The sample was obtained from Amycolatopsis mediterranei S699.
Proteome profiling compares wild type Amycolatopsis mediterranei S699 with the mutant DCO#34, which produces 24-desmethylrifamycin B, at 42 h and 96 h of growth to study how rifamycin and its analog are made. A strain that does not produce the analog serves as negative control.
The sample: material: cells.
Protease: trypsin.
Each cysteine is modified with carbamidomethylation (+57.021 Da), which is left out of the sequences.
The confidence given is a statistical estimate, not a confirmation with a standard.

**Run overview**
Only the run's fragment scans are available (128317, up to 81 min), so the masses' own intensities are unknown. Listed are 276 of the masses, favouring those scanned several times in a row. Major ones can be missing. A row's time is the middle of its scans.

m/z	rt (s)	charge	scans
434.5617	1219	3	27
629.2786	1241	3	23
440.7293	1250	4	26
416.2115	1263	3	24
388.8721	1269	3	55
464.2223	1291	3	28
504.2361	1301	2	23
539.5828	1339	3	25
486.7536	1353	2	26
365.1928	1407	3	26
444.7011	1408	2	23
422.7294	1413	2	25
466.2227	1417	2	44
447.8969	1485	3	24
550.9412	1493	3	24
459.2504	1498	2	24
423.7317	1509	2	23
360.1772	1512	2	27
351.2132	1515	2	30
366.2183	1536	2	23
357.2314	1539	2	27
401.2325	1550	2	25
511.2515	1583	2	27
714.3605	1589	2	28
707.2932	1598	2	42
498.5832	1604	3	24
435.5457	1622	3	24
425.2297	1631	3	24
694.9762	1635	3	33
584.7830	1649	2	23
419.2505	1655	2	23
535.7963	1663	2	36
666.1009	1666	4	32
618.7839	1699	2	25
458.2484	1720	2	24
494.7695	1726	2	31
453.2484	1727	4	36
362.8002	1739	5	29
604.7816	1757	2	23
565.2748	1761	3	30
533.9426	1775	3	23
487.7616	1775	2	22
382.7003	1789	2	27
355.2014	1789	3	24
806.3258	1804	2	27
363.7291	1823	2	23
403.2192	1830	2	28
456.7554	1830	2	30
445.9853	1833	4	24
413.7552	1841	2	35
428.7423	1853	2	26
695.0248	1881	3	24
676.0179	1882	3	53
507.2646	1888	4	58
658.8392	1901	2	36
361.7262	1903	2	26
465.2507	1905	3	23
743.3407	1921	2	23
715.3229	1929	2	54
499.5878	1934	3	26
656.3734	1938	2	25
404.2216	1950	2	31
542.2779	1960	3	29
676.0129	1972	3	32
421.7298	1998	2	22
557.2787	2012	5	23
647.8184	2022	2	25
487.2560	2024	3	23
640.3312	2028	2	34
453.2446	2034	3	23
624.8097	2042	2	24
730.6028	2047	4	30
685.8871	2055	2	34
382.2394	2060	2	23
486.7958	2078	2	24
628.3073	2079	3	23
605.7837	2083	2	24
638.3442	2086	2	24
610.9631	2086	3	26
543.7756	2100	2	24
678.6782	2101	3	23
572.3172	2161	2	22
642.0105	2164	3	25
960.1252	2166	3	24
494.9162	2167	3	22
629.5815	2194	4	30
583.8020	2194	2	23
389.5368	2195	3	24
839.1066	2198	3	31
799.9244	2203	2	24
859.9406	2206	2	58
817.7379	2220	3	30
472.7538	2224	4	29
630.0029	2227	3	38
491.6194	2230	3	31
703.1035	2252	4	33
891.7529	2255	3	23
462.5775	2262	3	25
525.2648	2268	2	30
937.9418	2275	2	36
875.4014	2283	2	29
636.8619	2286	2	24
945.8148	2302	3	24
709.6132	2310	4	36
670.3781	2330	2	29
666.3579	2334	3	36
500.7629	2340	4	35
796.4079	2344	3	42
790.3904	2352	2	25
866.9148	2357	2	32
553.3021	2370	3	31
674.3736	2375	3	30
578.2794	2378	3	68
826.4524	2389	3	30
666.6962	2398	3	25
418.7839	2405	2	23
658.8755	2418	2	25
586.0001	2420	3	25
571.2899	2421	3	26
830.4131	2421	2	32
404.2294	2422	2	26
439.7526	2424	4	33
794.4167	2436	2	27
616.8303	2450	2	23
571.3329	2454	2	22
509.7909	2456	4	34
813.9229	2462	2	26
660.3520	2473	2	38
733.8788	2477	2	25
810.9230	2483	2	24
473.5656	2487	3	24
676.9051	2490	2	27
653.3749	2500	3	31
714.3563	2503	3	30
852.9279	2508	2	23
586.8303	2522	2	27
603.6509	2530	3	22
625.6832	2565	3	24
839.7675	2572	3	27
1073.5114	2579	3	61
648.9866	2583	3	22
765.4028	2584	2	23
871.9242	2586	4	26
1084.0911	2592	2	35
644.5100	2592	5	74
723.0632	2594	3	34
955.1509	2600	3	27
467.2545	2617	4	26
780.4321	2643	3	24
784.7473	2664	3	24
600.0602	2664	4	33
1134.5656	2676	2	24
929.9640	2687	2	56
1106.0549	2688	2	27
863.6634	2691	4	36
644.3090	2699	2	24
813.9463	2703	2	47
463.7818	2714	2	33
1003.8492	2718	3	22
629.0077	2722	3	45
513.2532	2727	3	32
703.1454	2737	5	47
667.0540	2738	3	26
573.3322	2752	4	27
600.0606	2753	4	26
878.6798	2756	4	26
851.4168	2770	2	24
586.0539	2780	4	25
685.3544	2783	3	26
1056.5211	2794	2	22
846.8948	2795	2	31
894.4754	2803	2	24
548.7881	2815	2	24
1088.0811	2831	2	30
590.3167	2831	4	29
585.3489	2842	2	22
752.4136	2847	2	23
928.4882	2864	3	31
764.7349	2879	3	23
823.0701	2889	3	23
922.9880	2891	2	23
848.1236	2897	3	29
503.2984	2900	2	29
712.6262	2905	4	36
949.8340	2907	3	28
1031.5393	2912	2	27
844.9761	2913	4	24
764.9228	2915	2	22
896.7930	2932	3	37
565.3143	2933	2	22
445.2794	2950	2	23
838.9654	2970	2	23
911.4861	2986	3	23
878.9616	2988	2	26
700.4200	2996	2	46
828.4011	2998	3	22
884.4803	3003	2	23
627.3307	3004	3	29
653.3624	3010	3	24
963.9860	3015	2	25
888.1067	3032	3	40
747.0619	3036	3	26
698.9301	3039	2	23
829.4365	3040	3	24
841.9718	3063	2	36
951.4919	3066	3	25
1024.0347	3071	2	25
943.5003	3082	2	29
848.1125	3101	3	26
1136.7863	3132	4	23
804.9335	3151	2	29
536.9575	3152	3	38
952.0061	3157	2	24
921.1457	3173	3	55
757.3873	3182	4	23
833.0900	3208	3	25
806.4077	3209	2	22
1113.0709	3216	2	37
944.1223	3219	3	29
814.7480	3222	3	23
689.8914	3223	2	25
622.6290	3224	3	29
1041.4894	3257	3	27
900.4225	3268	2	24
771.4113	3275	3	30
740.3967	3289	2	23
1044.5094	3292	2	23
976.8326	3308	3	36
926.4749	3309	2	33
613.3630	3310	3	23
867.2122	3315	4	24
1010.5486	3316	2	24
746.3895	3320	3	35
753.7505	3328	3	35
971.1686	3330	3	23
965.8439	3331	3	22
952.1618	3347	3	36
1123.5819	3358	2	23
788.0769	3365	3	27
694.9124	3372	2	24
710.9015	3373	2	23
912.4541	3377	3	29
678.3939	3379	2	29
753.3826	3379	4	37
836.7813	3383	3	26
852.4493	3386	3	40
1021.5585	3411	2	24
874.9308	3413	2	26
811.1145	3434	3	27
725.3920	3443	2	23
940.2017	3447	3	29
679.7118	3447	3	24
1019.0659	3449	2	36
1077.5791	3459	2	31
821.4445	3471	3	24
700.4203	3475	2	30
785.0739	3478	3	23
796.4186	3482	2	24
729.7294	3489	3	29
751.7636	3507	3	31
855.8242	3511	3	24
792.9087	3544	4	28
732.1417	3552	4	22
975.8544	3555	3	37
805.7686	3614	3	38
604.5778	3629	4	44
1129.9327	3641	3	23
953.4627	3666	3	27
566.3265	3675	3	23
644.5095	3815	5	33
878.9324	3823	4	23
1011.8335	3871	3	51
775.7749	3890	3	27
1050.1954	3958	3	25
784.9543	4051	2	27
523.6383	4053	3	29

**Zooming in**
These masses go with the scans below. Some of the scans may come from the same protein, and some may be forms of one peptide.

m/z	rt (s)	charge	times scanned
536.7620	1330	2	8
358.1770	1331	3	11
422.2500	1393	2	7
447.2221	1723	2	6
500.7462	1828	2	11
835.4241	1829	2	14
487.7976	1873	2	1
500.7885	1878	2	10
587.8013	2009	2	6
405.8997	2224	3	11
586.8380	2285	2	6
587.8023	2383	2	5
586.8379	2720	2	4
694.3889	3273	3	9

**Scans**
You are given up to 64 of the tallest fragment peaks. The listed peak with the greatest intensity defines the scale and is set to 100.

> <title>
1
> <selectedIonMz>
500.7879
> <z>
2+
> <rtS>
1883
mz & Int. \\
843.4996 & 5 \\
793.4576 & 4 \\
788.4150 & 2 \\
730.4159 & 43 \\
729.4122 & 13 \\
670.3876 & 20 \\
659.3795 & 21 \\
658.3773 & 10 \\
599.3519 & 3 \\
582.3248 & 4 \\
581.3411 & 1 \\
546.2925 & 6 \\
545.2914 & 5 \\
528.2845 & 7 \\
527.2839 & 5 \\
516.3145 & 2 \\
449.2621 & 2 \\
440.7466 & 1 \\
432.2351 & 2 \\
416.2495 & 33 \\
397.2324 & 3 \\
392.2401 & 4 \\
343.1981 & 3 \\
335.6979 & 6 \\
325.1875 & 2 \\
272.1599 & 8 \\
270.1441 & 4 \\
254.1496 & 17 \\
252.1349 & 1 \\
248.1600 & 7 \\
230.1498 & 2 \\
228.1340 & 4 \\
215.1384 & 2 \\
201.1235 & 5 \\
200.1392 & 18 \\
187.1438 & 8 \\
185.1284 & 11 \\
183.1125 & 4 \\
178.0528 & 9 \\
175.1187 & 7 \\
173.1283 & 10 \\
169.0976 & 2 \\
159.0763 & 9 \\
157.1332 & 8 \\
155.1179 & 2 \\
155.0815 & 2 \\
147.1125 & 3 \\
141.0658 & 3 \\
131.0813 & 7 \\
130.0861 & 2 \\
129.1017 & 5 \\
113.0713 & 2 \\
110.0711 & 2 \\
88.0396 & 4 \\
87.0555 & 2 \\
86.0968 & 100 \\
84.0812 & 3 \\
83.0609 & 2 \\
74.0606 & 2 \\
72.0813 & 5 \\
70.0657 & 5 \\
What it could be: {"ASIALEPATK": "99%"}
Source protein: Glycosyl transferase (RAM_01175, A0A9R0U5N7)
Interpreted peaks: 70.07 -> imm P, 74.06 -> imm T, 84.08 -> imm K-NH3, 86.10 -> imm L/I, 129.10 -> y1-H2O, 130.09 -> y1-NH3, 131.08 -> a2, 141.07 -> b2-H2O, 147.11 -> y1, 157.13 -> int IA-CO, 159.08 -> b2, 169.10 -> int PA, 173.13 -> int SI-CO, 183.11 -> int SI-H2O, 185.13 -> int IA, 201.12 -> int SI, 230.15 -> y2-H2O, 248.16 -> y2, 252.13 -> int PAT-H2O, 254.15 -> b3-H2O, 270.14 -> int PAT, 272.16 -> b3, 325.19 -> b4-H2O, 343.20 -> b4, 416.25 -> y4, 527.28 -> y5-H2O, 545.29 -> y5, 658.38 -> y6, 729.41 -> y7

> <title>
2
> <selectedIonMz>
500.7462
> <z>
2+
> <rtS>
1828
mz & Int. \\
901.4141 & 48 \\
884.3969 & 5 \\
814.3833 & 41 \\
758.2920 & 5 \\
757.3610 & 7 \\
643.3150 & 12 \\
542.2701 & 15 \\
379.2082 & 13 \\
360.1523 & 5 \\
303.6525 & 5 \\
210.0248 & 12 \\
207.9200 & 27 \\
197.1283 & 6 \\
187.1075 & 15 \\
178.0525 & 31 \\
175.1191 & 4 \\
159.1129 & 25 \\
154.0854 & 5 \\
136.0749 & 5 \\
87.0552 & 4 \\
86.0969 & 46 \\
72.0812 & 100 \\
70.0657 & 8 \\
What it could be: {"VSGNTYFGR": "99%"}
Source protein: Glycosyl transferase (RAM_01175, A0A9R0U5N7)
Interpreted peaks: 72.08 -> imm V, 87.06 -> imm N, 136.07 -> imm Y, 159.11 -> a2, 175.12 -> y1, 187.11 -> b2, 360.15 -> int SGNT, 379.21 -> y3, 542.27 -> y4, 643.32 -> y5, 757.36 -> y6, 814.38 -> y7, 901.41 -> y8

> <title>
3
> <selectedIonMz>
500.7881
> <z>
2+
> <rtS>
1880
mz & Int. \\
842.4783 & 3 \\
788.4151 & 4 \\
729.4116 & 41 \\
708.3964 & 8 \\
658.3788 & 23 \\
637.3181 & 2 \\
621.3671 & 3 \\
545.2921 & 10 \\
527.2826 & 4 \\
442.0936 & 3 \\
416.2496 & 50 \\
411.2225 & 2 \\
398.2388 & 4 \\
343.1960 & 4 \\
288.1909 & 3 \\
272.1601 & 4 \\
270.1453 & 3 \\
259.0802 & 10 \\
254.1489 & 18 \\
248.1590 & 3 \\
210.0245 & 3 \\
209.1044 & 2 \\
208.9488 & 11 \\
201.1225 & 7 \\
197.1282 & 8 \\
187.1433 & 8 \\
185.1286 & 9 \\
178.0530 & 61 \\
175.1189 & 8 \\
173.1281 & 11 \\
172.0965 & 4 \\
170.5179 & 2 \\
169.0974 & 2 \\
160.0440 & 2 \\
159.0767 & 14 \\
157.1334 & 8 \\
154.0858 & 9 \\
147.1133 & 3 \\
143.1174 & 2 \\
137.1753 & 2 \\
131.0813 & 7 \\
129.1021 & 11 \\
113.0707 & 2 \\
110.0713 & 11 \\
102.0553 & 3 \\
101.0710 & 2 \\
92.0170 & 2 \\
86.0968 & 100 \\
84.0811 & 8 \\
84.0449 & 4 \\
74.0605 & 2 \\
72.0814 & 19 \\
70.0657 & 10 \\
Same precursor as scan 1 and at about the same time. Recurring here: scan 1's b3, b4, y1, y2, y4, y5, y6 and y7.
What it could be: {"ASIALEPATK": "99%"}
Source protein: Glycosyl transferase (RAM_01175, A0A9R0U5N7)
Interpreted peaks: 70.07 -> imm P, 74.06 -> imm T, 84.04 -> imm E-H2O, 84.08 -> imm K-NH3, 86.10 -> imm L/I, 102.06 -> imm E, 129.10 -> y1-H2O, 131.08 -> a2, 147.11 -> y1, 157.13 -> int IA-CO, 159.08 -> b2, 169.10 -> int PA, 173.13 -> int SI-CO, 185.13 -> int IA, 201.12 -> int SI, 248.16 -> y2, 254.15 -> b3-H2O, 270.15 -> int PAT, 272.16 -> b3, 343.20 -> b4, 398.24 -> y4-H2O, 411.22 -> int ALEP, 416.25 -> y4, 527.28 -> y5-H2O, 545.29 -> y5, 658.38 -> y6, 729.41 -> y7

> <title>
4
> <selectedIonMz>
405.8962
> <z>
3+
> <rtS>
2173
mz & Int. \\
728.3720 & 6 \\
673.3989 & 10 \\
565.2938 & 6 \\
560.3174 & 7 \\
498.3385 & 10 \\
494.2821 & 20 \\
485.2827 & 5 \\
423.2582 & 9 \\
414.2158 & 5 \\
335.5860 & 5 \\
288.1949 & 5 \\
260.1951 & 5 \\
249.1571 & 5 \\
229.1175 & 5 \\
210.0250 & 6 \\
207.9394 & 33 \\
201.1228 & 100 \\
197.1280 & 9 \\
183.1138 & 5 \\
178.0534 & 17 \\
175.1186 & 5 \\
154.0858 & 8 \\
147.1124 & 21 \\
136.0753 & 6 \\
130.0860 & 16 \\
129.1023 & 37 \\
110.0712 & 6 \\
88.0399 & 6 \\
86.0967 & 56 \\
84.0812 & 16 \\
What it could be: {"DLADKLHYIK": "99%"}
Source protein: Glycosyl transferase (RAM_01175, A0A9R0U5N7)
Interpreted peaks: 84.08 -> imm K-NH3, 86.10 -> imm L/I, 88.04 -> a1, 110.07 -> imm H, 129.10 -> y1-H2O, 130.09 -> y1-NH3, 136.08 -> imm Y, 147.11 -> y1, 201.12 -> a2, 229.12 -> b2, 260.20 -> y2, 423.26 -> y3, 485.28 -> y8-H2O²⁺, 494.28 -> y8²⁺, 560.32 -> y4, 673.40 -> y5

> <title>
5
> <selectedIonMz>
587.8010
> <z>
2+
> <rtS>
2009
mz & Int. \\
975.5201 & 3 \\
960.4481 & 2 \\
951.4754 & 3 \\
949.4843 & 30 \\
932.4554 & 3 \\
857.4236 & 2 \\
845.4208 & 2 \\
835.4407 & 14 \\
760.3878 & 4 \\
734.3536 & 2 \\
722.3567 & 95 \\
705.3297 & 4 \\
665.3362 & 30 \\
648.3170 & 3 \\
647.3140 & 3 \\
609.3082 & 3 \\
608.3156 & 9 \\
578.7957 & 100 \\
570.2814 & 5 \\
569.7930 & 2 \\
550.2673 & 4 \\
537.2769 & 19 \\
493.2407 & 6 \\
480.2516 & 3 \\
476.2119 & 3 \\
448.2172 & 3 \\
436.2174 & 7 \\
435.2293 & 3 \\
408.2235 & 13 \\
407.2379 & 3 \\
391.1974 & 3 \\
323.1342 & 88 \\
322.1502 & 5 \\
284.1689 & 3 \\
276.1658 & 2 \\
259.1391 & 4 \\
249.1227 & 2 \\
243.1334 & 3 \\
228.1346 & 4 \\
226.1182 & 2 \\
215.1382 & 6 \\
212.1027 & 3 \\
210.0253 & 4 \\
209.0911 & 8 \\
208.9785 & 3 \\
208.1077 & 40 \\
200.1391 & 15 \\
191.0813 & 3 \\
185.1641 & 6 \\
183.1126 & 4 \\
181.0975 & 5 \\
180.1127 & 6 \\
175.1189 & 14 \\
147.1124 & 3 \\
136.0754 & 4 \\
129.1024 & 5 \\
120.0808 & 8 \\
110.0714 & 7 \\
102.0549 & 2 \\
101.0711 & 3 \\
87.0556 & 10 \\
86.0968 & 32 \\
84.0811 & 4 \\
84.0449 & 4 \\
What it could be: {"QPNLGGAGGFTR": "99%"}
Source protein: Glycosyl transferase (RAM_01175, A0A9R0U5N7)
Interpreted peaks: 84.04 -> imm Q-NH3, 86.10 -> imm L/I, 87.06 -> imm N, 101.07 -> a1, 120.08 -> imm F, 175.12 -> y1, 200.14 -> int NL-CO, 208.11 -> b2-H2O, 209.09 -> b2-NH3, 212.10 -> int PN, 226.12 -> b2, 228.13 -> int NL, 249.12 -> int FT, 259.14 -> y2-NH3, 276.17 -> y2, 322.15 -> b3-H2O, 323.13 -> b3-NH3, 436.22 -> b4-NH3, 480.25 -> y4, 493.24 -> b5-NH3, 537.28 -> y5, 578.80 -> parent-H2O²⁺, 608.32 -> y6, 665.34 -> y7, 705.33 -> y8-NH3, 722.36 -> y8, 734.35 -> b9-H2O, 835.44 -> y9, 932.46 -> y10-NH3, 949.48 -> y10

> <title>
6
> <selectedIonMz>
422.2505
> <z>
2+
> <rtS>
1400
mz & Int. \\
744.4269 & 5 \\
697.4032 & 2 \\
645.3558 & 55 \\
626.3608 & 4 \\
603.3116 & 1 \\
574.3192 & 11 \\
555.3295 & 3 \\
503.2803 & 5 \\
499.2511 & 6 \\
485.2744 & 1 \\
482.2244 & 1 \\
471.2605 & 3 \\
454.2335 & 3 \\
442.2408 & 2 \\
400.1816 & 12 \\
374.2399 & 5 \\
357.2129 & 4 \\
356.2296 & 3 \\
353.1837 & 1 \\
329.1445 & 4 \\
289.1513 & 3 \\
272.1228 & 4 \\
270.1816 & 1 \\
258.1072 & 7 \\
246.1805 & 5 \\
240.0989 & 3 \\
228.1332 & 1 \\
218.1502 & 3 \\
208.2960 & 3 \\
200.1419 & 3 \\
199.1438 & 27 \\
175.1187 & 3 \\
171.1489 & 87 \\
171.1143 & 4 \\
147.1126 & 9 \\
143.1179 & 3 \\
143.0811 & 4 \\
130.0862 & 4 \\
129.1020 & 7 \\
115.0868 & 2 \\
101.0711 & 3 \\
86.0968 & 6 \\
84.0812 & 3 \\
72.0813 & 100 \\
What it could be: {"VVAAEQVK": "99%"}
Source protein: Glycosyl transferase (RAM_01175, A0A9R0U5N7)
Interpreted peaks: 72.08 -> imm V, 84.08 -> imm K-NH3, 101.07 -> imm Q, 115.09 -> int AA-CO, 129.10 -> y1-H2O, 130.09 -> y1-NH3, 143.08 -> int AA, 143.12 -> int VA-CO, 147.11 -> y1, 171.11 -> int VA, 171.15 -> a2, 199.14 -> b2, 228.13 -> int QV, 240.10 -> int EQ-H2O, 246.18 -> y2, 258.11 -> int EQ, 270.18 -> b3, 272.12 -> int AAE, 329.14 -> int AEQ, 356.23 -> y3-H2O, 357.21 -> y3-NH3, 374.24 -> y3, 400.18 -> int AAEQ, 485.27 -> y4-H2O, 503.28 -> y4, 574.32 -> y5, 645.36 -> y6, 744.43 -> y7

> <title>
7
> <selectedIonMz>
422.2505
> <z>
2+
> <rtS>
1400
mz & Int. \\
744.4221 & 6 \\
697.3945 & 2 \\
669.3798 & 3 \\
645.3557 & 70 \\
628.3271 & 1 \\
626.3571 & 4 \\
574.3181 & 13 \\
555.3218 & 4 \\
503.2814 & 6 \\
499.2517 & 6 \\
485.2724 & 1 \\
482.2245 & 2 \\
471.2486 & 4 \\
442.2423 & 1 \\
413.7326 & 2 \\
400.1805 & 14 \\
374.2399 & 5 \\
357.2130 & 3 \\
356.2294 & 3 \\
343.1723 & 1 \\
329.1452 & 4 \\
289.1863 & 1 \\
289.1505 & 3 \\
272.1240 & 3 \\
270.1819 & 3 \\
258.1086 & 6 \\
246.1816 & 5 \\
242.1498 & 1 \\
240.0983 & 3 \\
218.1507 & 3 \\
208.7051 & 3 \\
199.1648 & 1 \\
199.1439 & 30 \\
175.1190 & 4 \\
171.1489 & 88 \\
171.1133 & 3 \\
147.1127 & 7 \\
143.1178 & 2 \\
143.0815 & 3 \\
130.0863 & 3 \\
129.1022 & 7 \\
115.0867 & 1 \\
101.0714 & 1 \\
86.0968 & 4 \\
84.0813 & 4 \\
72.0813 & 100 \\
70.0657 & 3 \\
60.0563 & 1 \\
The same precursor as scan 6 and at about the same time. Recurring here: scan 6's b3, y1, y2, y3, y4, y5, y6 and y7.
What it could be: {"VVAAEQVK": "99%"}
Source protein: Glycosyl transferase (RAM_01175, A0A9R0U5N7)
Interpreted peaks: 72.08 -> imm V, 84.08 -> imm K-NH3, 101.07 -> imm Q, 115.09 -> int AA-CO, 129.10 -> y1-H2O, 130.09 -> y1-NH3, 143.08 -> int AA, 143.12 -> int VA-CO, 147.11 -> y1, 171.11 -> int VA, 171.15 -> a2, 199.14 -> b2, 240.10 -> int EQ-H2O, 242.15 -> int VAA, 246.18 -> y2, 258.11 -> int EQ, 270.18 -> b3, 272.12 -> int AAE, 329.15 -> int AEQ, 356.23 -> y3-H2O, 357.21 -> y3-NH3, 374.24 -> y3, 400.18 -> int AAEQ, 413.73 -> parent-NH3²⁺, 485.27 -> y4-H2O, 503.28 -> y4, 574.32 -> y5, 628.33 -> y6-NH3, 645.36 -> y6, 697.39 -> b7, 744.42 -> y7

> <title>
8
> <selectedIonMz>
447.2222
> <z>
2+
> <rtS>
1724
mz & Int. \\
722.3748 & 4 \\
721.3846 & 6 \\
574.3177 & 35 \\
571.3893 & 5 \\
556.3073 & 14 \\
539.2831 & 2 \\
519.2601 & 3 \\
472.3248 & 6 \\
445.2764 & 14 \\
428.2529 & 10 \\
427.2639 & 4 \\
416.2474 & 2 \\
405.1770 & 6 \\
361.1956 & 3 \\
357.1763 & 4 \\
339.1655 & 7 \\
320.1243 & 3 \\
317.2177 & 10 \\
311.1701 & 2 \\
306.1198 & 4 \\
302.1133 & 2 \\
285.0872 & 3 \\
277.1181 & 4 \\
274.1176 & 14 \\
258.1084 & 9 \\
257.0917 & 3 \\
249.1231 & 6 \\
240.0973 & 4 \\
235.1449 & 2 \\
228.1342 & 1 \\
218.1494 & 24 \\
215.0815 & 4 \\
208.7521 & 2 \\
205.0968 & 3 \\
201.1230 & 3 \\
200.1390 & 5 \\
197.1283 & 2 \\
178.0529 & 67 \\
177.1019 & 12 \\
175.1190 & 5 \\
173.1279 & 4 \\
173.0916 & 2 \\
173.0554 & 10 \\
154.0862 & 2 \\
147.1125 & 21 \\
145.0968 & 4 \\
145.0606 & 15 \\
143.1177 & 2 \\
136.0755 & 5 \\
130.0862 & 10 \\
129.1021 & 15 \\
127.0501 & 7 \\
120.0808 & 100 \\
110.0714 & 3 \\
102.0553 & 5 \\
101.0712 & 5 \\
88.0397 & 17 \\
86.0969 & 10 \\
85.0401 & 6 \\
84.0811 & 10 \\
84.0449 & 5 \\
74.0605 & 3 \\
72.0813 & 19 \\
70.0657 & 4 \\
What it could be: {"DGFEQVAK": "99%"}
Source protein: Glycosyl transferase (RAM_01175, A0A9R0U5N7)
Interpreted peaks: 72.08 -> imm V, 84.04 -> imm E-H2O, 84.08 -> imm K-NH3, 88.04 -> a1, 101.07 -> imm Q, 102.06 -> imm E, 120.08 -> imm F, 129.10 -> y1-H2O, 130.09 -> y1-NH3, 145.06 -> a2, 147.11 -> y1, 173.06 -> b2, 177.10 -> int GF-CO, 200.14 -> y2-H2O, 201.12 -> y2-NH3, 205.10 -> int GF, 218.15 -> y2, 228.13 -> int QV, 240.10 -> int EQ-H2O, 249.12 -> int FE-CO, 258.11 -> int EQ, 277.12 -> int FE, 302.11 -> b3-H2O, 317.22 -> y3, 320.12 -> b3, 339.17 -> int EQV-H2O, 357.18 -> int EQV, 361.20 -> y6²⁺, 405.18 -> int FEQ, 427.26 -> y4-H2O, 428.25 -> y4-NH3, 445.28 -> y4, 556.31 -> y5-H2O, 574.32 -> y5, 721.38 -> y6

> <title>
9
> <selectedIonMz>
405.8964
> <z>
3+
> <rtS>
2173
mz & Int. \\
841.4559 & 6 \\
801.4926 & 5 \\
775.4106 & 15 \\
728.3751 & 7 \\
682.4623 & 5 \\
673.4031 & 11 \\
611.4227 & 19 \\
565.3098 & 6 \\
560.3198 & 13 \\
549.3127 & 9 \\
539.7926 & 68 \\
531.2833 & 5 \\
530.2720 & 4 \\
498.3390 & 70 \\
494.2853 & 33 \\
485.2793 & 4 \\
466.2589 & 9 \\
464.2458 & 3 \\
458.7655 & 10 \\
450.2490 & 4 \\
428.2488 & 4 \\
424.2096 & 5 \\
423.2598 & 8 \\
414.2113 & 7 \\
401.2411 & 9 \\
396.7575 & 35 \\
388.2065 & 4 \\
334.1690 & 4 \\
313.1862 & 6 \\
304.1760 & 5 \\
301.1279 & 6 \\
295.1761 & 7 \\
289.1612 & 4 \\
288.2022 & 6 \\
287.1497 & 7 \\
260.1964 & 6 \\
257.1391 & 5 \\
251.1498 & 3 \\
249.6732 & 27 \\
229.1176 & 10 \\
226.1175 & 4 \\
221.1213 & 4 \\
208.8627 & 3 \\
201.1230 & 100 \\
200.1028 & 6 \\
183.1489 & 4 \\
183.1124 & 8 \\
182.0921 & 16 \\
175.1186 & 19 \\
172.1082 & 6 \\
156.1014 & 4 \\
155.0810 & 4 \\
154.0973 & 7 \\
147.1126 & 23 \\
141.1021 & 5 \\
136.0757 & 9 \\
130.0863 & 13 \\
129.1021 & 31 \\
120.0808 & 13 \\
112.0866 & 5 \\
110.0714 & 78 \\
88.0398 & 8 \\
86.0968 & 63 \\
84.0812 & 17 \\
The same precursor as scan 4 and at about the same time. The peaks in common include that scan's b2, y1, y2, y3, y4, y5 and y8²⁺.
What it could be: {"DLADKLHYIK": "99%"}
Source protein: Glycosyl transferase (RAM_01175, A0A9R0U5N7)
Interpreted peaks: 84.08 -> imm K-NH3, 86.10 -> imm L/I, 88.04 -> a1, 110.07 -> imm H, 129.10 -> y1-H2O, 130.09 -> y1-NH3, 136.08 -> imm Y, 147.11 -> y1, 201.12 -> a2, 229.12 -> b2, 251.15 -> int LH, 260.20 -> y2, 301.13 -> int HY, 388.21 -> b7-H2O²⁺, 414.21 -> int LHY, 423.26 -> y3, 428.25 -> int LADK, 450.25 -> y7-NH3²⁺, 458.77 -> y7²⁺, 485.28 -> y8-H2O²⁺, 494.29 -> y8²⁺, 560.32 -> y4, 673.40 -> y5, 775.41 -> b7-H2O, 801.49 -> y6

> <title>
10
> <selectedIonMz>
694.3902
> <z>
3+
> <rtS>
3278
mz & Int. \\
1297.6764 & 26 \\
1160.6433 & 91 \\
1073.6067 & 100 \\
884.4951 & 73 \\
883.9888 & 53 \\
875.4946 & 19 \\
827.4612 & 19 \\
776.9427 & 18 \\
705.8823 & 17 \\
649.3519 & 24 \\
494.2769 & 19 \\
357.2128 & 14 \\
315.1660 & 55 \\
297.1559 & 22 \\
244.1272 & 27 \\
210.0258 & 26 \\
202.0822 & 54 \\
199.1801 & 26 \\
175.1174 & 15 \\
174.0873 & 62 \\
What it could be: {"NSIITAALHSPFNLNLLSR": "99%"}
Source protein: Glycosyl transferase (RAM_01175, A0A9R0U5N7)
Interpreted peaks: 174.09 -> a2, 175.12 -> y1, 202.08 -> b2, 244.13 -> int TAA, 297.16 -> b3-H2O, 315.17 -> b3, 357.21 -> int ITAA, 649.35 -> y11²⁺, 705.88 -> y12²⁺, 776.94 -> y14²⁺, 827.46 -> y15²⁺, 875.49 -> y16-NH3²⁺, 883.99 -> y16²⁺, 884.50 -> y16²⁺ isotope, 1073.61 -> y9, 1160.64 -> y10, 1297.68 -> y11

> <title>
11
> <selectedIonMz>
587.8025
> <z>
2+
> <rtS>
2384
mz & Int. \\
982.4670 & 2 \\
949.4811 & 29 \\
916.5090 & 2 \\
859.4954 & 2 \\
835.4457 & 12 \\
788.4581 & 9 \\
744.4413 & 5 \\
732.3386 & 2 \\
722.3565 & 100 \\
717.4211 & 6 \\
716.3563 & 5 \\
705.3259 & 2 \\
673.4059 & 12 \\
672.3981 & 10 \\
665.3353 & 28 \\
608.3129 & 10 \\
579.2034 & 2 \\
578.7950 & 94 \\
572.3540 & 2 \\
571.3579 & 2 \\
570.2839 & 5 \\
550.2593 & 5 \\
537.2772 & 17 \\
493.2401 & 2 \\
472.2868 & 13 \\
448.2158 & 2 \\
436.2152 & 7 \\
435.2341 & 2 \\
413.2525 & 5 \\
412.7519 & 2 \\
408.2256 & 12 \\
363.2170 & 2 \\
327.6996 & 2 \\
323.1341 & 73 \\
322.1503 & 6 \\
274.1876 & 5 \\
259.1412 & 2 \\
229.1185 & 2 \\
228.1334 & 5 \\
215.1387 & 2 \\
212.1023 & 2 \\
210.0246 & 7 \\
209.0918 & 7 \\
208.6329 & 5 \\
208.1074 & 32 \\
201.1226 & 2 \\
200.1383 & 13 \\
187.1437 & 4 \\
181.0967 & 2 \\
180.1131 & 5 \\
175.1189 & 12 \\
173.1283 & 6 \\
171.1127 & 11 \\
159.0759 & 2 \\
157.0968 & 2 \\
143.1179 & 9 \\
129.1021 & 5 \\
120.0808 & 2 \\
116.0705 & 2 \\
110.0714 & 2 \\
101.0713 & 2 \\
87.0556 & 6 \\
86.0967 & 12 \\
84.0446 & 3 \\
The same precursor as scan 5, but 6 min later. Recurring here: scan 5's y1, y5, y6, y7, y8, y9 and y10.
What it could be: {"QPNLGGAGGFTR": "99%"}
Source protein: Glycosyl transferase (RAM_01175, A0A9R0U5N7)
Interpreted peaks: 84.04 -> imm Q-NH3, 86.10 -> imm L/I, 87.06 -> imm N, 101.07 -> a1, 120.08 -> imm F, 143.12 -> int LG-CO, 171.11 -> int LG, 175.12 -> y1, 200.14 -> int NL-CO, 208.11 -> b2-H2O, 209.09 -> b2-NH3, 212.10 -> int PN, 228.13 -> int NL, 259.14 -> y2-NH3, 322.15 -> b3-H2O, 323.13 -> b3-NH3, 435.23 -> b4-H2O, 436.22 -> b4-NH3, 493.24 -> b5-NH3, 537.28 -> y5, 550.26 -> b6-NH3, 578.80 -> parent-H2O²⁺, 608.31 -> y6, 665.34 -> y7, 705.33 -> y8-NH3, 722.36 -> y8, 835.45 -> y9, 949.48 -> y10, 982.47 -> b11-H2O

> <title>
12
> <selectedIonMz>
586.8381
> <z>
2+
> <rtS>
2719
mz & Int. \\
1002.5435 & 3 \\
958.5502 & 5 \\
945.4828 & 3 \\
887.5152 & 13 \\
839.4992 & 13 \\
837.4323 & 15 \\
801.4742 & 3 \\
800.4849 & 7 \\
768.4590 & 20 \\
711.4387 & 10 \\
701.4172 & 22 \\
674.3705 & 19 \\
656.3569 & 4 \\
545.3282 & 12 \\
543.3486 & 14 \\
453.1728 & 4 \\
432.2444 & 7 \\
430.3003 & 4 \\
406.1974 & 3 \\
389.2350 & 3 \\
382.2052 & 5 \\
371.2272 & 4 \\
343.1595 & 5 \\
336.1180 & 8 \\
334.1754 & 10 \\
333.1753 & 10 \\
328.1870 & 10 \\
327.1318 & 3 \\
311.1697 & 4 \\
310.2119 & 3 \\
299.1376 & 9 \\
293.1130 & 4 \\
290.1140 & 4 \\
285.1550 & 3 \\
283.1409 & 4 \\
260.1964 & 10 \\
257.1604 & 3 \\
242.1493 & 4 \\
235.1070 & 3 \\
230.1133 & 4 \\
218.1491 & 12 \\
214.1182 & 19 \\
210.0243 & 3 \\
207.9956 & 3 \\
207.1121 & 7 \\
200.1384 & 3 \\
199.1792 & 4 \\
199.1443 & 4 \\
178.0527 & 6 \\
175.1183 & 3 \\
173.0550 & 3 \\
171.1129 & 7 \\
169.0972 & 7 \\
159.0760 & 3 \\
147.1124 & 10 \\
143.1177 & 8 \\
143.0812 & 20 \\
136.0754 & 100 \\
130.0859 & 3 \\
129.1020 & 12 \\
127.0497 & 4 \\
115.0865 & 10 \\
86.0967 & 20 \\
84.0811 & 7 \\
What it could be: {"GLYAGPAPIVSK": "95%"}
Source protein: Glycosyl transferase (RAM_01175, A0A9R0U5N7)
Interpreted peaks: 84.08 -> imm K-NH3, 86.10 -> imm L/I, 129.10 -> y1-H2O, 130.09 -> y1-NH3, 136.08 -> imm Y, 143.12 -> a2, 147.11 -> y1, 171.11 -> b2, 310.21 -> int PIV, 334.18 -> b3, 543.35 -> y5, 711.44 -> y7, 768.46 -> y8, 839.50 -> y9
Apparently also in the isolation window: AAAASVGVDAVLK (2+), giving 143.08 -> b2, 214.12 -> b3, 260.20 -> y2, 285.16 -> b4, 430.30 -> y4, 545.33 -> y5, 701.42 -> y7, 800.48 -> y8, 887.52 -> y9, 958.55 -> y10

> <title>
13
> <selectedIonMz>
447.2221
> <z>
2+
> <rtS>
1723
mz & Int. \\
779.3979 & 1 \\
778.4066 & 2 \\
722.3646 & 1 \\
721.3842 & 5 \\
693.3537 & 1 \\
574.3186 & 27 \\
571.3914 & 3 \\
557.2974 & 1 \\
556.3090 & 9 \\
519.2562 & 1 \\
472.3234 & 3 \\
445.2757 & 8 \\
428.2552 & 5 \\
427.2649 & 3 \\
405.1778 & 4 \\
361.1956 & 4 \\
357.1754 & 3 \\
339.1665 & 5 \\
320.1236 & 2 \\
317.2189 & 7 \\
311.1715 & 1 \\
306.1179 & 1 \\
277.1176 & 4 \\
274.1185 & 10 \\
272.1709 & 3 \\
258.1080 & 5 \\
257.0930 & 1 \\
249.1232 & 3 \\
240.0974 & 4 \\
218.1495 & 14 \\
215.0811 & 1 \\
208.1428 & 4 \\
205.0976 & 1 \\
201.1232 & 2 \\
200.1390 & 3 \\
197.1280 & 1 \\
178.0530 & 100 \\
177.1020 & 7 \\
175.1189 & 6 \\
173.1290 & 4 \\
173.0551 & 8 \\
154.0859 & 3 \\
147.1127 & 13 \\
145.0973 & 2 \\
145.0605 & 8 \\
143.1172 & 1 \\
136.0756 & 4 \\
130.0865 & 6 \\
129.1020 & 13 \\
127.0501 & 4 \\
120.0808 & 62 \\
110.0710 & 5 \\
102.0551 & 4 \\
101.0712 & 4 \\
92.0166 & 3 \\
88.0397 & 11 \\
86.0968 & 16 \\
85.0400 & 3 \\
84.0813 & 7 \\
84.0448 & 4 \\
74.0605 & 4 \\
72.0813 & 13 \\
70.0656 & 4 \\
The same precursor as scan 8 and at about the same time. Shared peaks include scan 8's b3, y1, y2, y3, y4, y5, y6 and y6²⁺.
What it could be: {"DGFEQVAK": "99%"}
Source protein: Glycosyl transferase (RAM_01175, A0A9R0U5N7)
Interpreted peaks: 72.08 -> imm V, 84.04 -> imm E-H2O, 84.08 -> imm K-NH3, 88.04 -> a1, 101.07 -> imm Q, 102.06 -> imm E, 120.08 -> imm F, 129.10 -> y1-H2O, 130.09 -> y1-NH3, 145.06 -> a2, 147.11 -> y1, 173.06 -> b2, 177.10 -> int GF-CO, 200.14 -> y2-H2O, 201.12 -> y2-NH3, 205.10 -> int GF, 218.15 -> y2, 240.10 -> int EQ-H2O, 249.12 -> int FE-CO, 258.11 -> int EQ, 277.12 -> int FE, 317.22 -> y3, 320.12 -> b3, 339.17 -> int EQV-H2O, 357.18 -> int EQV, 361.20 -> y6²⁺, 405.18 -> int FEQ, 427.26 -> y4-H2O, 445.28 -> y4, 556.31 -> y5-H2O, 557.30 -> y5-NH3, 574.32 -> y5, 721.38 -> y6, 778.41 -> y7

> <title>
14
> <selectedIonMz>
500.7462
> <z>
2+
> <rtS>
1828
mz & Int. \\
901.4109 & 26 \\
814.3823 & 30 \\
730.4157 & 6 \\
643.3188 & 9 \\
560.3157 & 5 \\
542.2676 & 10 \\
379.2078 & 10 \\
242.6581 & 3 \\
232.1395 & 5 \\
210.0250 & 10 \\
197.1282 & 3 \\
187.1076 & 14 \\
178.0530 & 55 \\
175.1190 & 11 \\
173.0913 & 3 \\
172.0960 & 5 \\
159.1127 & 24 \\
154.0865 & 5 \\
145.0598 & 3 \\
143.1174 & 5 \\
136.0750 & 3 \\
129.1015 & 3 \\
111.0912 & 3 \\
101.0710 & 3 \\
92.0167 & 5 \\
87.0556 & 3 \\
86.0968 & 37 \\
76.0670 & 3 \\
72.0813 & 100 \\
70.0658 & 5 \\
Same precursor as scan 2 and at about the same time. Shared peaks include scan 2's b2, y1, y3, y4, y5, y7 and y8.
What it could be: {"VSGNTYFGR": "99%"}
Source protein: Glycosyl transferase (RAM_01175, A0A9R0U5N7)
Interpreted peaks: 72.08 -> imm V, 87.06 -> imm N, 136.08 -> imm Y, 145.06 -> int SG, 159.11 -> a2, 175.12 -> y1, 187.11 -> b2, 232.14 -> y2, 379.21 -> y3, 542.27 -> y4, 643.32 -> y5, 814.38 -> y7, 901.41 -> y8

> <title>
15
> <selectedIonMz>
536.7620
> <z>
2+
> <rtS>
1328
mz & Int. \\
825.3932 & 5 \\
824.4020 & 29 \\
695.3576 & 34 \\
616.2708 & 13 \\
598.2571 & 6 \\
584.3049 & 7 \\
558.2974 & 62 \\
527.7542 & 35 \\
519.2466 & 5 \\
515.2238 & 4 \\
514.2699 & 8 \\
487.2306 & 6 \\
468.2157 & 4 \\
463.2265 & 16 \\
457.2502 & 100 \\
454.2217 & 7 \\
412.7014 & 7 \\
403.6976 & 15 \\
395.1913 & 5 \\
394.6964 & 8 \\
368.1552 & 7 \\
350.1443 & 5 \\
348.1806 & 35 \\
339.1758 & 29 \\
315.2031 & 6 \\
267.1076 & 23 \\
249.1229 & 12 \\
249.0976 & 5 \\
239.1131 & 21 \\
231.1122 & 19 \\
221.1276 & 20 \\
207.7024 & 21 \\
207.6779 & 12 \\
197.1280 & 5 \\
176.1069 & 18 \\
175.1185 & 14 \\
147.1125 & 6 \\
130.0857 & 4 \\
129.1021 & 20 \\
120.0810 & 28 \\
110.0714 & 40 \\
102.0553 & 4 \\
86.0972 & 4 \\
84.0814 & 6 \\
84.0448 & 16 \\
What it could be: {"FTEHTPQGR": "99%"}
Source protein: Glycosyl transferase (RAM_01175, A0A9R0U5N7)
Interpreted peaks: 84.04 -> imm E-H2O, 102.06 -> imm E, 110.07 -> imm H, 120.08 -> imm F, 175.12 -> y1, 221.13 -> a2, 231.11 -> b2-H2O, 239.11 -> int HT, 249.10 -> int EH-H2O, 249.12 -> b2, 267.11 -> int EH, 339.18 -> y6-H2O²⁺, 348.18 -> y6²⁺, 350.14 -> int TEH-H2O, 368.16 -> int TEH, 403.70 -> y7-H2O²⁺, 412.70 -> y7²⁺, 454.22 -> y8-H2O²⁺, 457.25 -> y4, 463.23 -> y8²⁺, 487.23 -> a4, 515.22 -> b4, 527.75 -> parent-H2O²⁺, 558.30 -> y5, 598.26 -> b5-H2O, 616.27 -> b5, 695.36 -> y6, 824.40 -> y7

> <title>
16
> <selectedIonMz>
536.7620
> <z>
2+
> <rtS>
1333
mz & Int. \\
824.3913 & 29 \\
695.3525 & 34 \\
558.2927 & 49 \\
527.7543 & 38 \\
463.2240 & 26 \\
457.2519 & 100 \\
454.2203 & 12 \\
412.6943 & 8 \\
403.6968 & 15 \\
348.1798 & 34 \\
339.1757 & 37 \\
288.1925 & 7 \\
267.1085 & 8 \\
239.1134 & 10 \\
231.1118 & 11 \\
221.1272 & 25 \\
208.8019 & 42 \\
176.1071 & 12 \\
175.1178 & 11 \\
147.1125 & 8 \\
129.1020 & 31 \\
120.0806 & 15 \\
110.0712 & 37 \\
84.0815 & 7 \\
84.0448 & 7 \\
The same precursor as scan 15 and at about the same time. The peaks in common include that scan's y1, y4, y5, y6, y6²⁺, y7, y7²⁺ and y8²⁺.
What it could be: {"FTEHTPQGR": "99%"}
Source protein: Glycosyl transferase (RAM_01175, A0A9R0U5N7)
Interpreted peaks: 84.04 -> imm E-H2O, 110.07 -> imm H, 120.08 -> imm F, 175.12 -> y1, 221.13 -> a2, 231.11 -> b2-H2O, 239.11 -> int HT, 267.11 -> int EH, 339.18 -> y6-H2O²⁺, 348.18 -> y6²⁺, 403.70 -> y7-H2O²⁺, 412.69 -> y7²⁺, 454.22 -> y8-H2O²⁺, 457.25 -> y4, 463.22 -> y8²⁺, 527.75 -> parent-H2O²⁺, 558.29 -> y5, 695.35 -> y6, 824.39 -> y7

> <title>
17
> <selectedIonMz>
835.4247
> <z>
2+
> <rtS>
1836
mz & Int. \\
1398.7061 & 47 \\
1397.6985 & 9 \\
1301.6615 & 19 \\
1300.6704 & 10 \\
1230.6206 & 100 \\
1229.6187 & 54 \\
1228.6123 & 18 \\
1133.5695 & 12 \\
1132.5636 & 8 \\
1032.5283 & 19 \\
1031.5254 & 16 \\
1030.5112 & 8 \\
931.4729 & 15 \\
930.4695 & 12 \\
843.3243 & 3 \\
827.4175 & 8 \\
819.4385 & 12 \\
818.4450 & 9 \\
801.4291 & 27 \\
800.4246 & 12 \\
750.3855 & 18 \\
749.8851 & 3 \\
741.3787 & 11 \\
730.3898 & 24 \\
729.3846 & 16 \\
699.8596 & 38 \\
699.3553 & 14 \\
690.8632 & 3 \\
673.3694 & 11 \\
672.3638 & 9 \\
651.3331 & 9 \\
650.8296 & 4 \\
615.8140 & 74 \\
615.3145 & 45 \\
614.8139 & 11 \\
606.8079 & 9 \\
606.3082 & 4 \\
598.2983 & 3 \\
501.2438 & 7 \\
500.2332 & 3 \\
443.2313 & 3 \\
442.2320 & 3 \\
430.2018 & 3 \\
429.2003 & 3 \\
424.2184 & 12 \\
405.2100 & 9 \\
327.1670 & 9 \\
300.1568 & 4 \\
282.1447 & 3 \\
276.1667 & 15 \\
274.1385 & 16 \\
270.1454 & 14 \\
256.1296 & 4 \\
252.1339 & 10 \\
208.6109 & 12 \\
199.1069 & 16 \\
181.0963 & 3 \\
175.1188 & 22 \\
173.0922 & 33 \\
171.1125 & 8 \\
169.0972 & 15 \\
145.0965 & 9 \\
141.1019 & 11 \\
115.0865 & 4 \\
What it could be: {"TATPAPTTEAGPAVETR": "99%"}
Source protein: Glycosyl transferase (RAM_01175, A0A9R0U5N7)
Interpreted peaks: 145.10 -> a2, 173.09 -> b2, 175.12 -> y1, 252.13 -> int ATP-H2O, 256.13 -> b3-H2O, 270.15 -> int ATP, 274.14 -> b3, 276.17 -> y2, 282.14 -> int PTT-H2O, 300.16 -> int PTT, 405.21 -> y3, 424.22 -> b5-H2O, 429.20 -> int PTTE, 442.23 -> b5, 500.23 -> int PTTEA, 606.31 -> y12-NH3²⁺, 614.81 -> y12²⁺, 672.36 -> y6, 729.38 -> y7, 741.38 -> b8, 800.42 -> y8, 1030.51 -> y10, 1228.61 -> y12

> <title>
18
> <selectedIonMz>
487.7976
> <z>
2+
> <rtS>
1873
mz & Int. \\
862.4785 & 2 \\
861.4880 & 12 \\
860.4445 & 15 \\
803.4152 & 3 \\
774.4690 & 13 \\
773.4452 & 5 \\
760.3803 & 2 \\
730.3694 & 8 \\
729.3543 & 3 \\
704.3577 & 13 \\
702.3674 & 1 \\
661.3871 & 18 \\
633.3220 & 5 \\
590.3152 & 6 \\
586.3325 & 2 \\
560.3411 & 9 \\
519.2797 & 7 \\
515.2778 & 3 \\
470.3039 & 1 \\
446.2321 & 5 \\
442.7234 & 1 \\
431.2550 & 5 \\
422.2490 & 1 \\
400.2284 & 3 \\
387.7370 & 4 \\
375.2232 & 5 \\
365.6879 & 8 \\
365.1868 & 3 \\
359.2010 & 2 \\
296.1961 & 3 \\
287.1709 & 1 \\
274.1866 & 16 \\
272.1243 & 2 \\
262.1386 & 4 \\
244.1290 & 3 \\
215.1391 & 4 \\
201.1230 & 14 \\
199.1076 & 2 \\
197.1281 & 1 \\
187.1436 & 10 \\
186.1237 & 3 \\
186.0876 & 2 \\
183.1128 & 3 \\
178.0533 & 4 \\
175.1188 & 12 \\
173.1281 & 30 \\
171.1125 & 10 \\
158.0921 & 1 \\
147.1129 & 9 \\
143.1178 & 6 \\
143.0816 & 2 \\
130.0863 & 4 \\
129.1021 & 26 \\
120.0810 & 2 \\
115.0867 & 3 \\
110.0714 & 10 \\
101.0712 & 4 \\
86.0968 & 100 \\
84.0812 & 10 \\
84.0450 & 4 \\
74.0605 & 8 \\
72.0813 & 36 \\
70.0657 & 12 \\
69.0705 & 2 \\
What it could be: {"LSLTGKLDK": "99%"}
Source protein: Glycosyl transferase (RAM_01175, A0A9R0U5N7)
Interpreted peaks: 74.06 -> imm T, 84.08 -> imm K-NH3, 86.10 -> imm L/I, 129.10 -> y1-H2O, 130.09 -> y1-NH3, 147.11 -> y1, 173.13 -> a2, 183.11 -> b2-H2O, 186.12 -> int GK, 187.14 -> int LT-CO, 197.13 -> int LT-H2O, 201.12 -> b2, 215.14 -> int LT, 244.13 -> y2-H2O, 262.14 -> y2, 287.17 -> int TGK, 296.20 -> b3-H2O, 375.22 -> y3, 387.74 -> y7²⁺, 422.25 -> y8-H2O²⁺, 431.26 -> y8²⁺, 560.34 -> y5, 661.39 -> y6, 774.47 -> y7
Apparently also in the isolation window: IGVNAGSLDK (2+), giving 171.11 -> b2, 519.28 -> y5, 590.32 -> y6, 704.36 -> y7, 860.44 -> y9

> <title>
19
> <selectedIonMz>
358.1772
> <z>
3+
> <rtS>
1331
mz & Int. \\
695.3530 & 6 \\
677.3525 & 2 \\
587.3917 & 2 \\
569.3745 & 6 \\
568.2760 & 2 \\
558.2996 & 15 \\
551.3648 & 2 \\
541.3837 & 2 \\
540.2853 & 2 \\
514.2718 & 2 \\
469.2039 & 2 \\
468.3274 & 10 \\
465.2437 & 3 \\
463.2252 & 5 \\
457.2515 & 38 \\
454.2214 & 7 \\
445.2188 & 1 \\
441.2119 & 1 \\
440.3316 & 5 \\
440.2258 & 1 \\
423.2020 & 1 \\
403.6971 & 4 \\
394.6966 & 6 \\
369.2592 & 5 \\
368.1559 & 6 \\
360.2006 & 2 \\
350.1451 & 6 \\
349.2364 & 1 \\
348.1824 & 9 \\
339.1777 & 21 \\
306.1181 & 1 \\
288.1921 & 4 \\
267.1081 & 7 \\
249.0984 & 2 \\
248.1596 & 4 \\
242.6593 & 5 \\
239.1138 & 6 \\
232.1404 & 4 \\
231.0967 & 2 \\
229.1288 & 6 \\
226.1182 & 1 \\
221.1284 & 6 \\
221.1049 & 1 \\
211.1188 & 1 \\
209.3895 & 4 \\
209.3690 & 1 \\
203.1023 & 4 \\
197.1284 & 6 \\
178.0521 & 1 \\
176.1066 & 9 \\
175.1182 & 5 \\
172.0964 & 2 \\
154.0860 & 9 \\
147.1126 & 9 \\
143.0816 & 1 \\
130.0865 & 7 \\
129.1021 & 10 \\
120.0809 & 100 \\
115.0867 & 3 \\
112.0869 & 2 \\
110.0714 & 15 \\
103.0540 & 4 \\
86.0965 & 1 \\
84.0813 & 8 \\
Same neutral mass as scan 15, in a different charge state and at about the same time. Shared peaks include scan 15's y1, y4, y5, y6, y6²⁺ and y8²⁺.
What it could be: {"FTEHTPQGR": "99%"}
Source protein: Glycosyl transferase (RAM_01175, A0A9R0U5N7)
Interpreted peaks: 110.07 -> imm H, 112.09 -> imm R-NH3, 120.08 -> imm F, 175.12 -> y1, 203.10 -> int TE-CO, 211.12 -> int HT-CO, 221.10 -> int HT-H2O, 221.13 -> a2, 226.12 -> int PQ, 229.13 -> y4²⁺, 231.10 -> int TE, 232.14 -> y2, 239.11 -> int HT, 249.10 -> int EH-H2O, 267.11 -> int EH, 339.18 -> y6-H2O²⁺, 348.18 -> y6²⁺, 350.15 -> int TEH-H2O, 360.20 -> y3, 368.16 -> int TEH, 403.70 -> y7-H2O²⁺, 440.23 -> y4-NH3, 454.22 -> y8-H2O²⁺, 457.25 -> y4, 463.23 -> y8²⁺, 469.20 -> int TEHT, 540.29 -> y5-H2O, 558.30 -> y5, 677.35 -> y6-H2O, 695.35 -> y6

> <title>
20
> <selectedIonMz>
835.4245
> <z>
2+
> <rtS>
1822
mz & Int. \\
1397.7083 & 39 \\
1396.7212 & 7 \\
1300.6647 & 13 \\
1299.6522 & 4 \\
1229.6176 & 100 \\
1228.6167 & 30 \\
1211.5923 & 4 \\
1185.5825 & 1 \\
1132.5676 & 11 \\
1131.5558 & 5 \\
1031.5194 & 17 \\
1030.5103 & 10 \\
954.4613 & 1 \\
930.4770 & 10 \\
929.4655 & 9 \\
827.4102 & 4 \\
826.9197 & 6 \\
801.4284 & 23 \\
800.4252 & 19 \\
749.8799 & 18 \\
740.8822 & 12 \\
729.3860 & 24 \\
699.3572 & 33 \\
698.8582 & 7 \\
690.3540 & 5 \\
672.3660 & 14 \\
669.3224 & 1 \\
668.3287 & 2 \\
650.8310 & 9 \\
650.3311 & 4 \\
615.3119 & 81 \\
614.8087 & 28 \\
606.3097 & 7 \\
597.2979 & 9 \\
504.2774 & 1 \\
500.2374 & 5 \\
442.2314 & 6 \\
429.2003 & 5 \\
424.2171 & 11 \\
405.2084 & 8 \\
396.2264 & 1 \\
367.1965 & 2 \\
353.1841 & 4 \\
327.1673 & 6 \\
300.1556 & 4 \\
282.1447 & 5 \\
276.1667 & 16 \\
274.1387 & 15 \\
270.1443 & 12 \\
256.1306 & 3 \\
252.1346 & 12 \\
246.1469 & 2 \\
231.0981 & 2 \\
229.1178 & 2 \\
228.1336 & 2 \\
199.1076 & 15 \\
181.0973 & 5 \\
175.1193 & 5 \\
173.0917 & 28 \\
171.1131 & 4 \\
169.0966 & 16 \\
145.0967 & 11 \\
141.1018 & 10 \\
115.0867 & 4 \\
Same precursor as scan 17 and at about the same time. Recurring here: scan 17's y2, y3, y6, y7, y8, y10, y12 and y12²⁺.
What it could be: {"TATPAPTTEAGPAVETR": "99%"}
Source protein: Glycosyl transferase (RAM_01175, A0A9R0U5N7)
Interpreted peaks: 145.10 -> a2, 173.09 -> b2, 175.12 -> y1, 246.15 -> a3, 252.13 -> int ATP-H2O, 256.13 -> b3-H2O, 270.14 -> int ATP, 274.14 -> b3, 276.17 -> y2, 282.14 -> int PTT-H2O, 300.16 -> int PTT, 353.18 -> b4-H2O, 367.20 -> int TPAP, 405.21 -> y3, 424.22 -> b5-H2O, 429.20 -> int PTTE, 442.23 -> b5, 500.24 -> int PTTEA, 504.28 -> y4, 614.81 -> y12²⁺, 650.33 -> y13²⁺, 672.37 -> y6, 698.86 -> y14²⁺, 729.39 -> y7, 800.43 -> y8, 826.92 -> parent-NH3²⁺, 929.47 -> y9, 930.48 -> y9 isotope, 1030.51 -> y10, 1131.56 -> y11, 1211.59 -> y12-NH3, 1228.62 -> y12, 1299.65 -> y13, 1396.72 -> y14

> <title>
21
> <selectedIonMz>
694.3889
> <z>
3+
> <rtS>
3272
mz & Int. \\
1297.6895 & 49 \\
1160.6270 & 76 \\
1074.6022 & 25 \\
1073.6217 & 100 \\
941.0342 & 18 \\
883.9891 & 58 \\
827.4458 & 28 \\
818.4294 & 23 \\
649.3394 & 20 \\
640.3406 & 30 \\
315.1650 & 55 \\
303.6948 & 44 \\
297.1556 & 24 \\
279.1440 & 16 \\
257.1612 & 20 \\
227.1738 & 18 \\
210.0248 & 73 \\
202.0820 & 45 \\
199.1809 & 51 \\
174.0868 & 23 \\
The same precursor as scan 10 and at about the same time. Shared peaks include that scan's b2, b3, y9, y10, y11, y11²⁺, y15²⁺ and y16²⁺.
What it could be: {"NSIITAALHSPFNLNLLSR": "90%"}
Source protein: Glycosyl transferase (RAM_01175, A0A9R0U5N7)
Interpreted peaks: 174.09 -> a2, 202.08 -> b2, 227.17 -> int II, 297.16 -> b3-H2O, 315.17 -> b3, 640.34 -> y11-H2O²⁺, 649.34 -> y11²⁺, 818.43 -> y15-H2O²⁺, 827.45 -> y15²⁺, 883.99 -> y16²⁺, 1073.62 -> y9, 1160.63 -> y10, 1297.69 -> y11

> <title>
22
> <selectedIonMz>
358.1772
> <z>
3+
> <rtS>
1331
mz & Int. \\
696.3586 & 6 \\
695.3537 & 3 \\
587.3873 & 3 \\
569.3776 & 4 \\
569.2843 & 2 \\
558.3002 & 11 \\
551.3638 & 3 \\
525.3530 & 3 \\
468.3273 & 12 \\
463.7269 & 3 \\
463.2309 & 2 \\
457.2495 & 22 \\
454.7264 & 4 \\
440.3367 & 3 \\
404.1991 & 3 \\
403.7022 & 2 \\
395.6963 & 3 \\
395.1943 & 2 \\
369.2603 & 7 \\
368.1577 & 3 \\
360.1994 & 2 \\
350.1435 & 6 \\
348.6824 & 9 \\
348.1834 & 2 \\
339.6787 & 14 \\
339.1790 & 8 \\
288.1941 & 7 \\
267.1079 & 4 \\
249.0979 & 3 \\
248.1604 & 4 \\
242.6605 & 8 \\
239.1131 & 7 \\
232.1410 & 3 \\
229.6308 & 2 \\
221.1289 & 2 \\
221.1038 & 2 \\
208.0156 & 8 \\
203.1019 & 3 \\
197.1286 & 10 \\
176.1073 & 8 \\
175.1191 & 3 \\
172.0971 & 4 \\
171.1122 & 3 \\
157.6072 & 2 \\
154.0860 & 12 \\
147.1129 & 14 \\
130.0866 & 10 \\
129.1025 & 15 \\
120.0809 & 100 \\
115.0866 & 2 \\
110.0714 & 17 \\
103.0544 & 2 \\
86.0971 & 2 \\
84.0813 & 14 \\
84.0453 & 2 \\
The same precursor as scan 19 and at about the same time. The peaks in common include that scan's y1, y2, y3, y4, y5, y6, y6²⁺ and y8²⁺.
What it could be: {"FTEHTPQGR": "99%"}
Source protein: Glycosyl transferase (RAM_01175, A0A9R0U5N7)
Interpreted peaks: 84.05 -> imm E-H2O, 110.07 -> imm H, 120.08 -> imm F, 175.12 -> y1, 221.10 -> int HT-H2O, 221.13 -> a2, 232.14 -> y2, 239.11 -> int HT, 249.10 -> int EH-H2O, 267.11 -> int EH, 339.18 -> y6-H2O²⁺, 348.18 -> y6²⁺, 350.14 -> int TEH-H2O, 360.20 -> y3, 368.16 -> int TEH, 403.70 -> y7-H2O²⁺, 457.25 -> y4, 463.23 -> y8²⁺, 558.30 -> y5, 695.35 -> y6

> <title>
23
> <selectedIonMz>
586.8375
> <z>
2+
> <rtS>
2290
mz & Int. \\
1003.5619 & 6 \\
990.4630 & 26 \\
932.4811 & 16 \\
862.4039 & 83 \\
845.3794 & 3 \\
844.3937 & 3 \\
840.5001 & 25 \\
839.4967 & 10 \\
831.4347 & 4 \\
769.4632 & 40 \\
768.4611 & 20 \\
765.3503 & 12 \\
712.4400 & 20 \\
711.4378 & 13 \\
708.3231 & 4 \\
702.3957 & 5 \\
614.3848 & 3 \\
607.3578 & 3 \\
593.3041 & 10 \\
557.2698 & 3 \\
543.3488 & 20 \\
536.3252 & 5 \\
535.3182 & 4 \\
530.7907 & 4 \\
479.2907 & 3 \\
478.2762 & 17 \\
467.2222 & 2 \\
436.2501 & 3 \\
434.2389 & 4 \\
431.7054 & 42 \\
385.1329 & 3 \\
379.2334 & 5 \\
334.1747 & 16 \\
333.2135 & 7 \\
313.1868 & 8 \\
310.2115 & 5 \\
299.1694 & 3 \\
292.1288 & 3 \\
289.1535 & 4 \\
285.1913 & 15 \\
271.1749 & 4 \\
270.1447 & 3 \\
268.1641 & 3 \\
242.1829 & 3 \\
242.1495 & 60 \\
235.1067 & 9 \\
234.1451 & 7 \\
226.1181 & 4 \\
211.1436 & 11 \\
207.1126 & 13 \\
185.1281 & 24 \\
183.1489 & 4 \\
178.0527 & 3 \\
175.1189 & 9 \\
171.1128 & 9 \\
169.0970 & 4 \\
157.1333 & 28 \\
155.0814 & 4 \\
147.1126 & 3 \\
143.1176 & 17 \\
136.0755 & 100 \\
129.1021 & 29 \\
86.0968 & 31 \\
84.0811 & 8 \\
The same precursor as scan 12, but 7 min earlier. The peaks in common include that scan's b2, b3, y1, y5, y7, y8 and y9.
What it could be: {"GLYAGPAPIVSK": "99%"}
Source protein: Glycosyl transferase (RAM_01175, A0A9R0U5N7)
Interpreted peaks: 84.08 -> imm K-NH3, 86.10 -> imm L/I, 129.10 -> y1-H2O, 136.08 -> imm Y, 143.12 -> a2, 147.11 -> y1, 171.11 -> b2, 226.12 -> int AGP, 234.15 -> y2, 292.13 -> int YAG, 310.21 -> int PIV, 333.21 -> y3, 334.17 -> b3, 379.23 -> int PAPI, 543.35 -> y5, 614.38 -> y6, 711.44 -> y7, 768.46 -> y8, 839.50 -> y9
Apparently also in the isolation window: ALGAPGDDGVFR (2+), giving 175.12 -> y1, 185.13 -> b2, 242.15 -> b3, 313.19 -> b4, 478.28 -> y4, 593.30 -> y5, 765.35 -> y7, 862.40 -> y8, 990.46 -> y10

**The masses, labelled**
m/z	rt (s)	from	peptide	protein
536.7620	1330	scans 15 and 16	FTEHTPQGR	Glycosyl transferase (A0A9R0U5N7)
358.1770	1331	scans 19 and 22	FTEHTPQGR	Glycosyl transferase (A0A9R0U5N7)
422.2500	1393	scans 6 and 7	VVAAEQVK	Glycosyl transferase (A0A9R0U5N7)
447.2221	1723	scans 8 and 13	DGFEQVAK	Glycosyl transferase (A0A9R0U5N7)
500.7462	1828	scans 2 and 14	VSGNTYFGR	Glycosyl transferase (A0A9R0U5N7)
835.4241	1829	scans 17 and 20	TATPAPTTEAGPAVETR	Glycosyl transferase (A0A9R0U5N7)
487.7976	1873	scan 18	LSLTGKLDK	Glycosyl transferase (A0A9R0U5N7)
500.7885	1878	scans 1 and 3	ASIALEPATK	Glycosyl transferase (A0A9R0U5N7)
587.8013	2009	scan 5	QPNLGGAGGFTR	Glycosyl transferase (A0A9R0U5N7)
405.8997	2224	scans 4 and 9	DLADKLHYIK	Glycosyl transferase (A0A9R0U5N7)
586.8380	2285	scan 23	GLYAGPAPIVSK	Glycosyl transferase (A0A9R0U5N7)
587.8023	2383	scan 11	QPNLGGAGGFTR	Glycosyl transferase (A0A9R0U5N7)
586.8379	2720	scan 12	GLYAGPAPIVSK	Glycosyl transferase (A0A9R0U5N7)
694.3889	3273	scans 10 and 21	NSIITAALHSPFNLNLLSR	Glycosyl transferase (A0A9R0U5N7)

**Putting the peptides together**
- Scans 1, 2, 3, 4, 5, 6, 7, 8, 9, 10, 11, 12, 13, 14, 15, 16, 17, 18, 19, 20, 21, 22 and 23: 11 peptides of Glycosyl transferase (RAM_01175, A0A9R0U5N7). These scans cover residues 5-30, 36-47, 63-81, 121-128, 135-143, 227-256 and 434-452 of its 639 residues.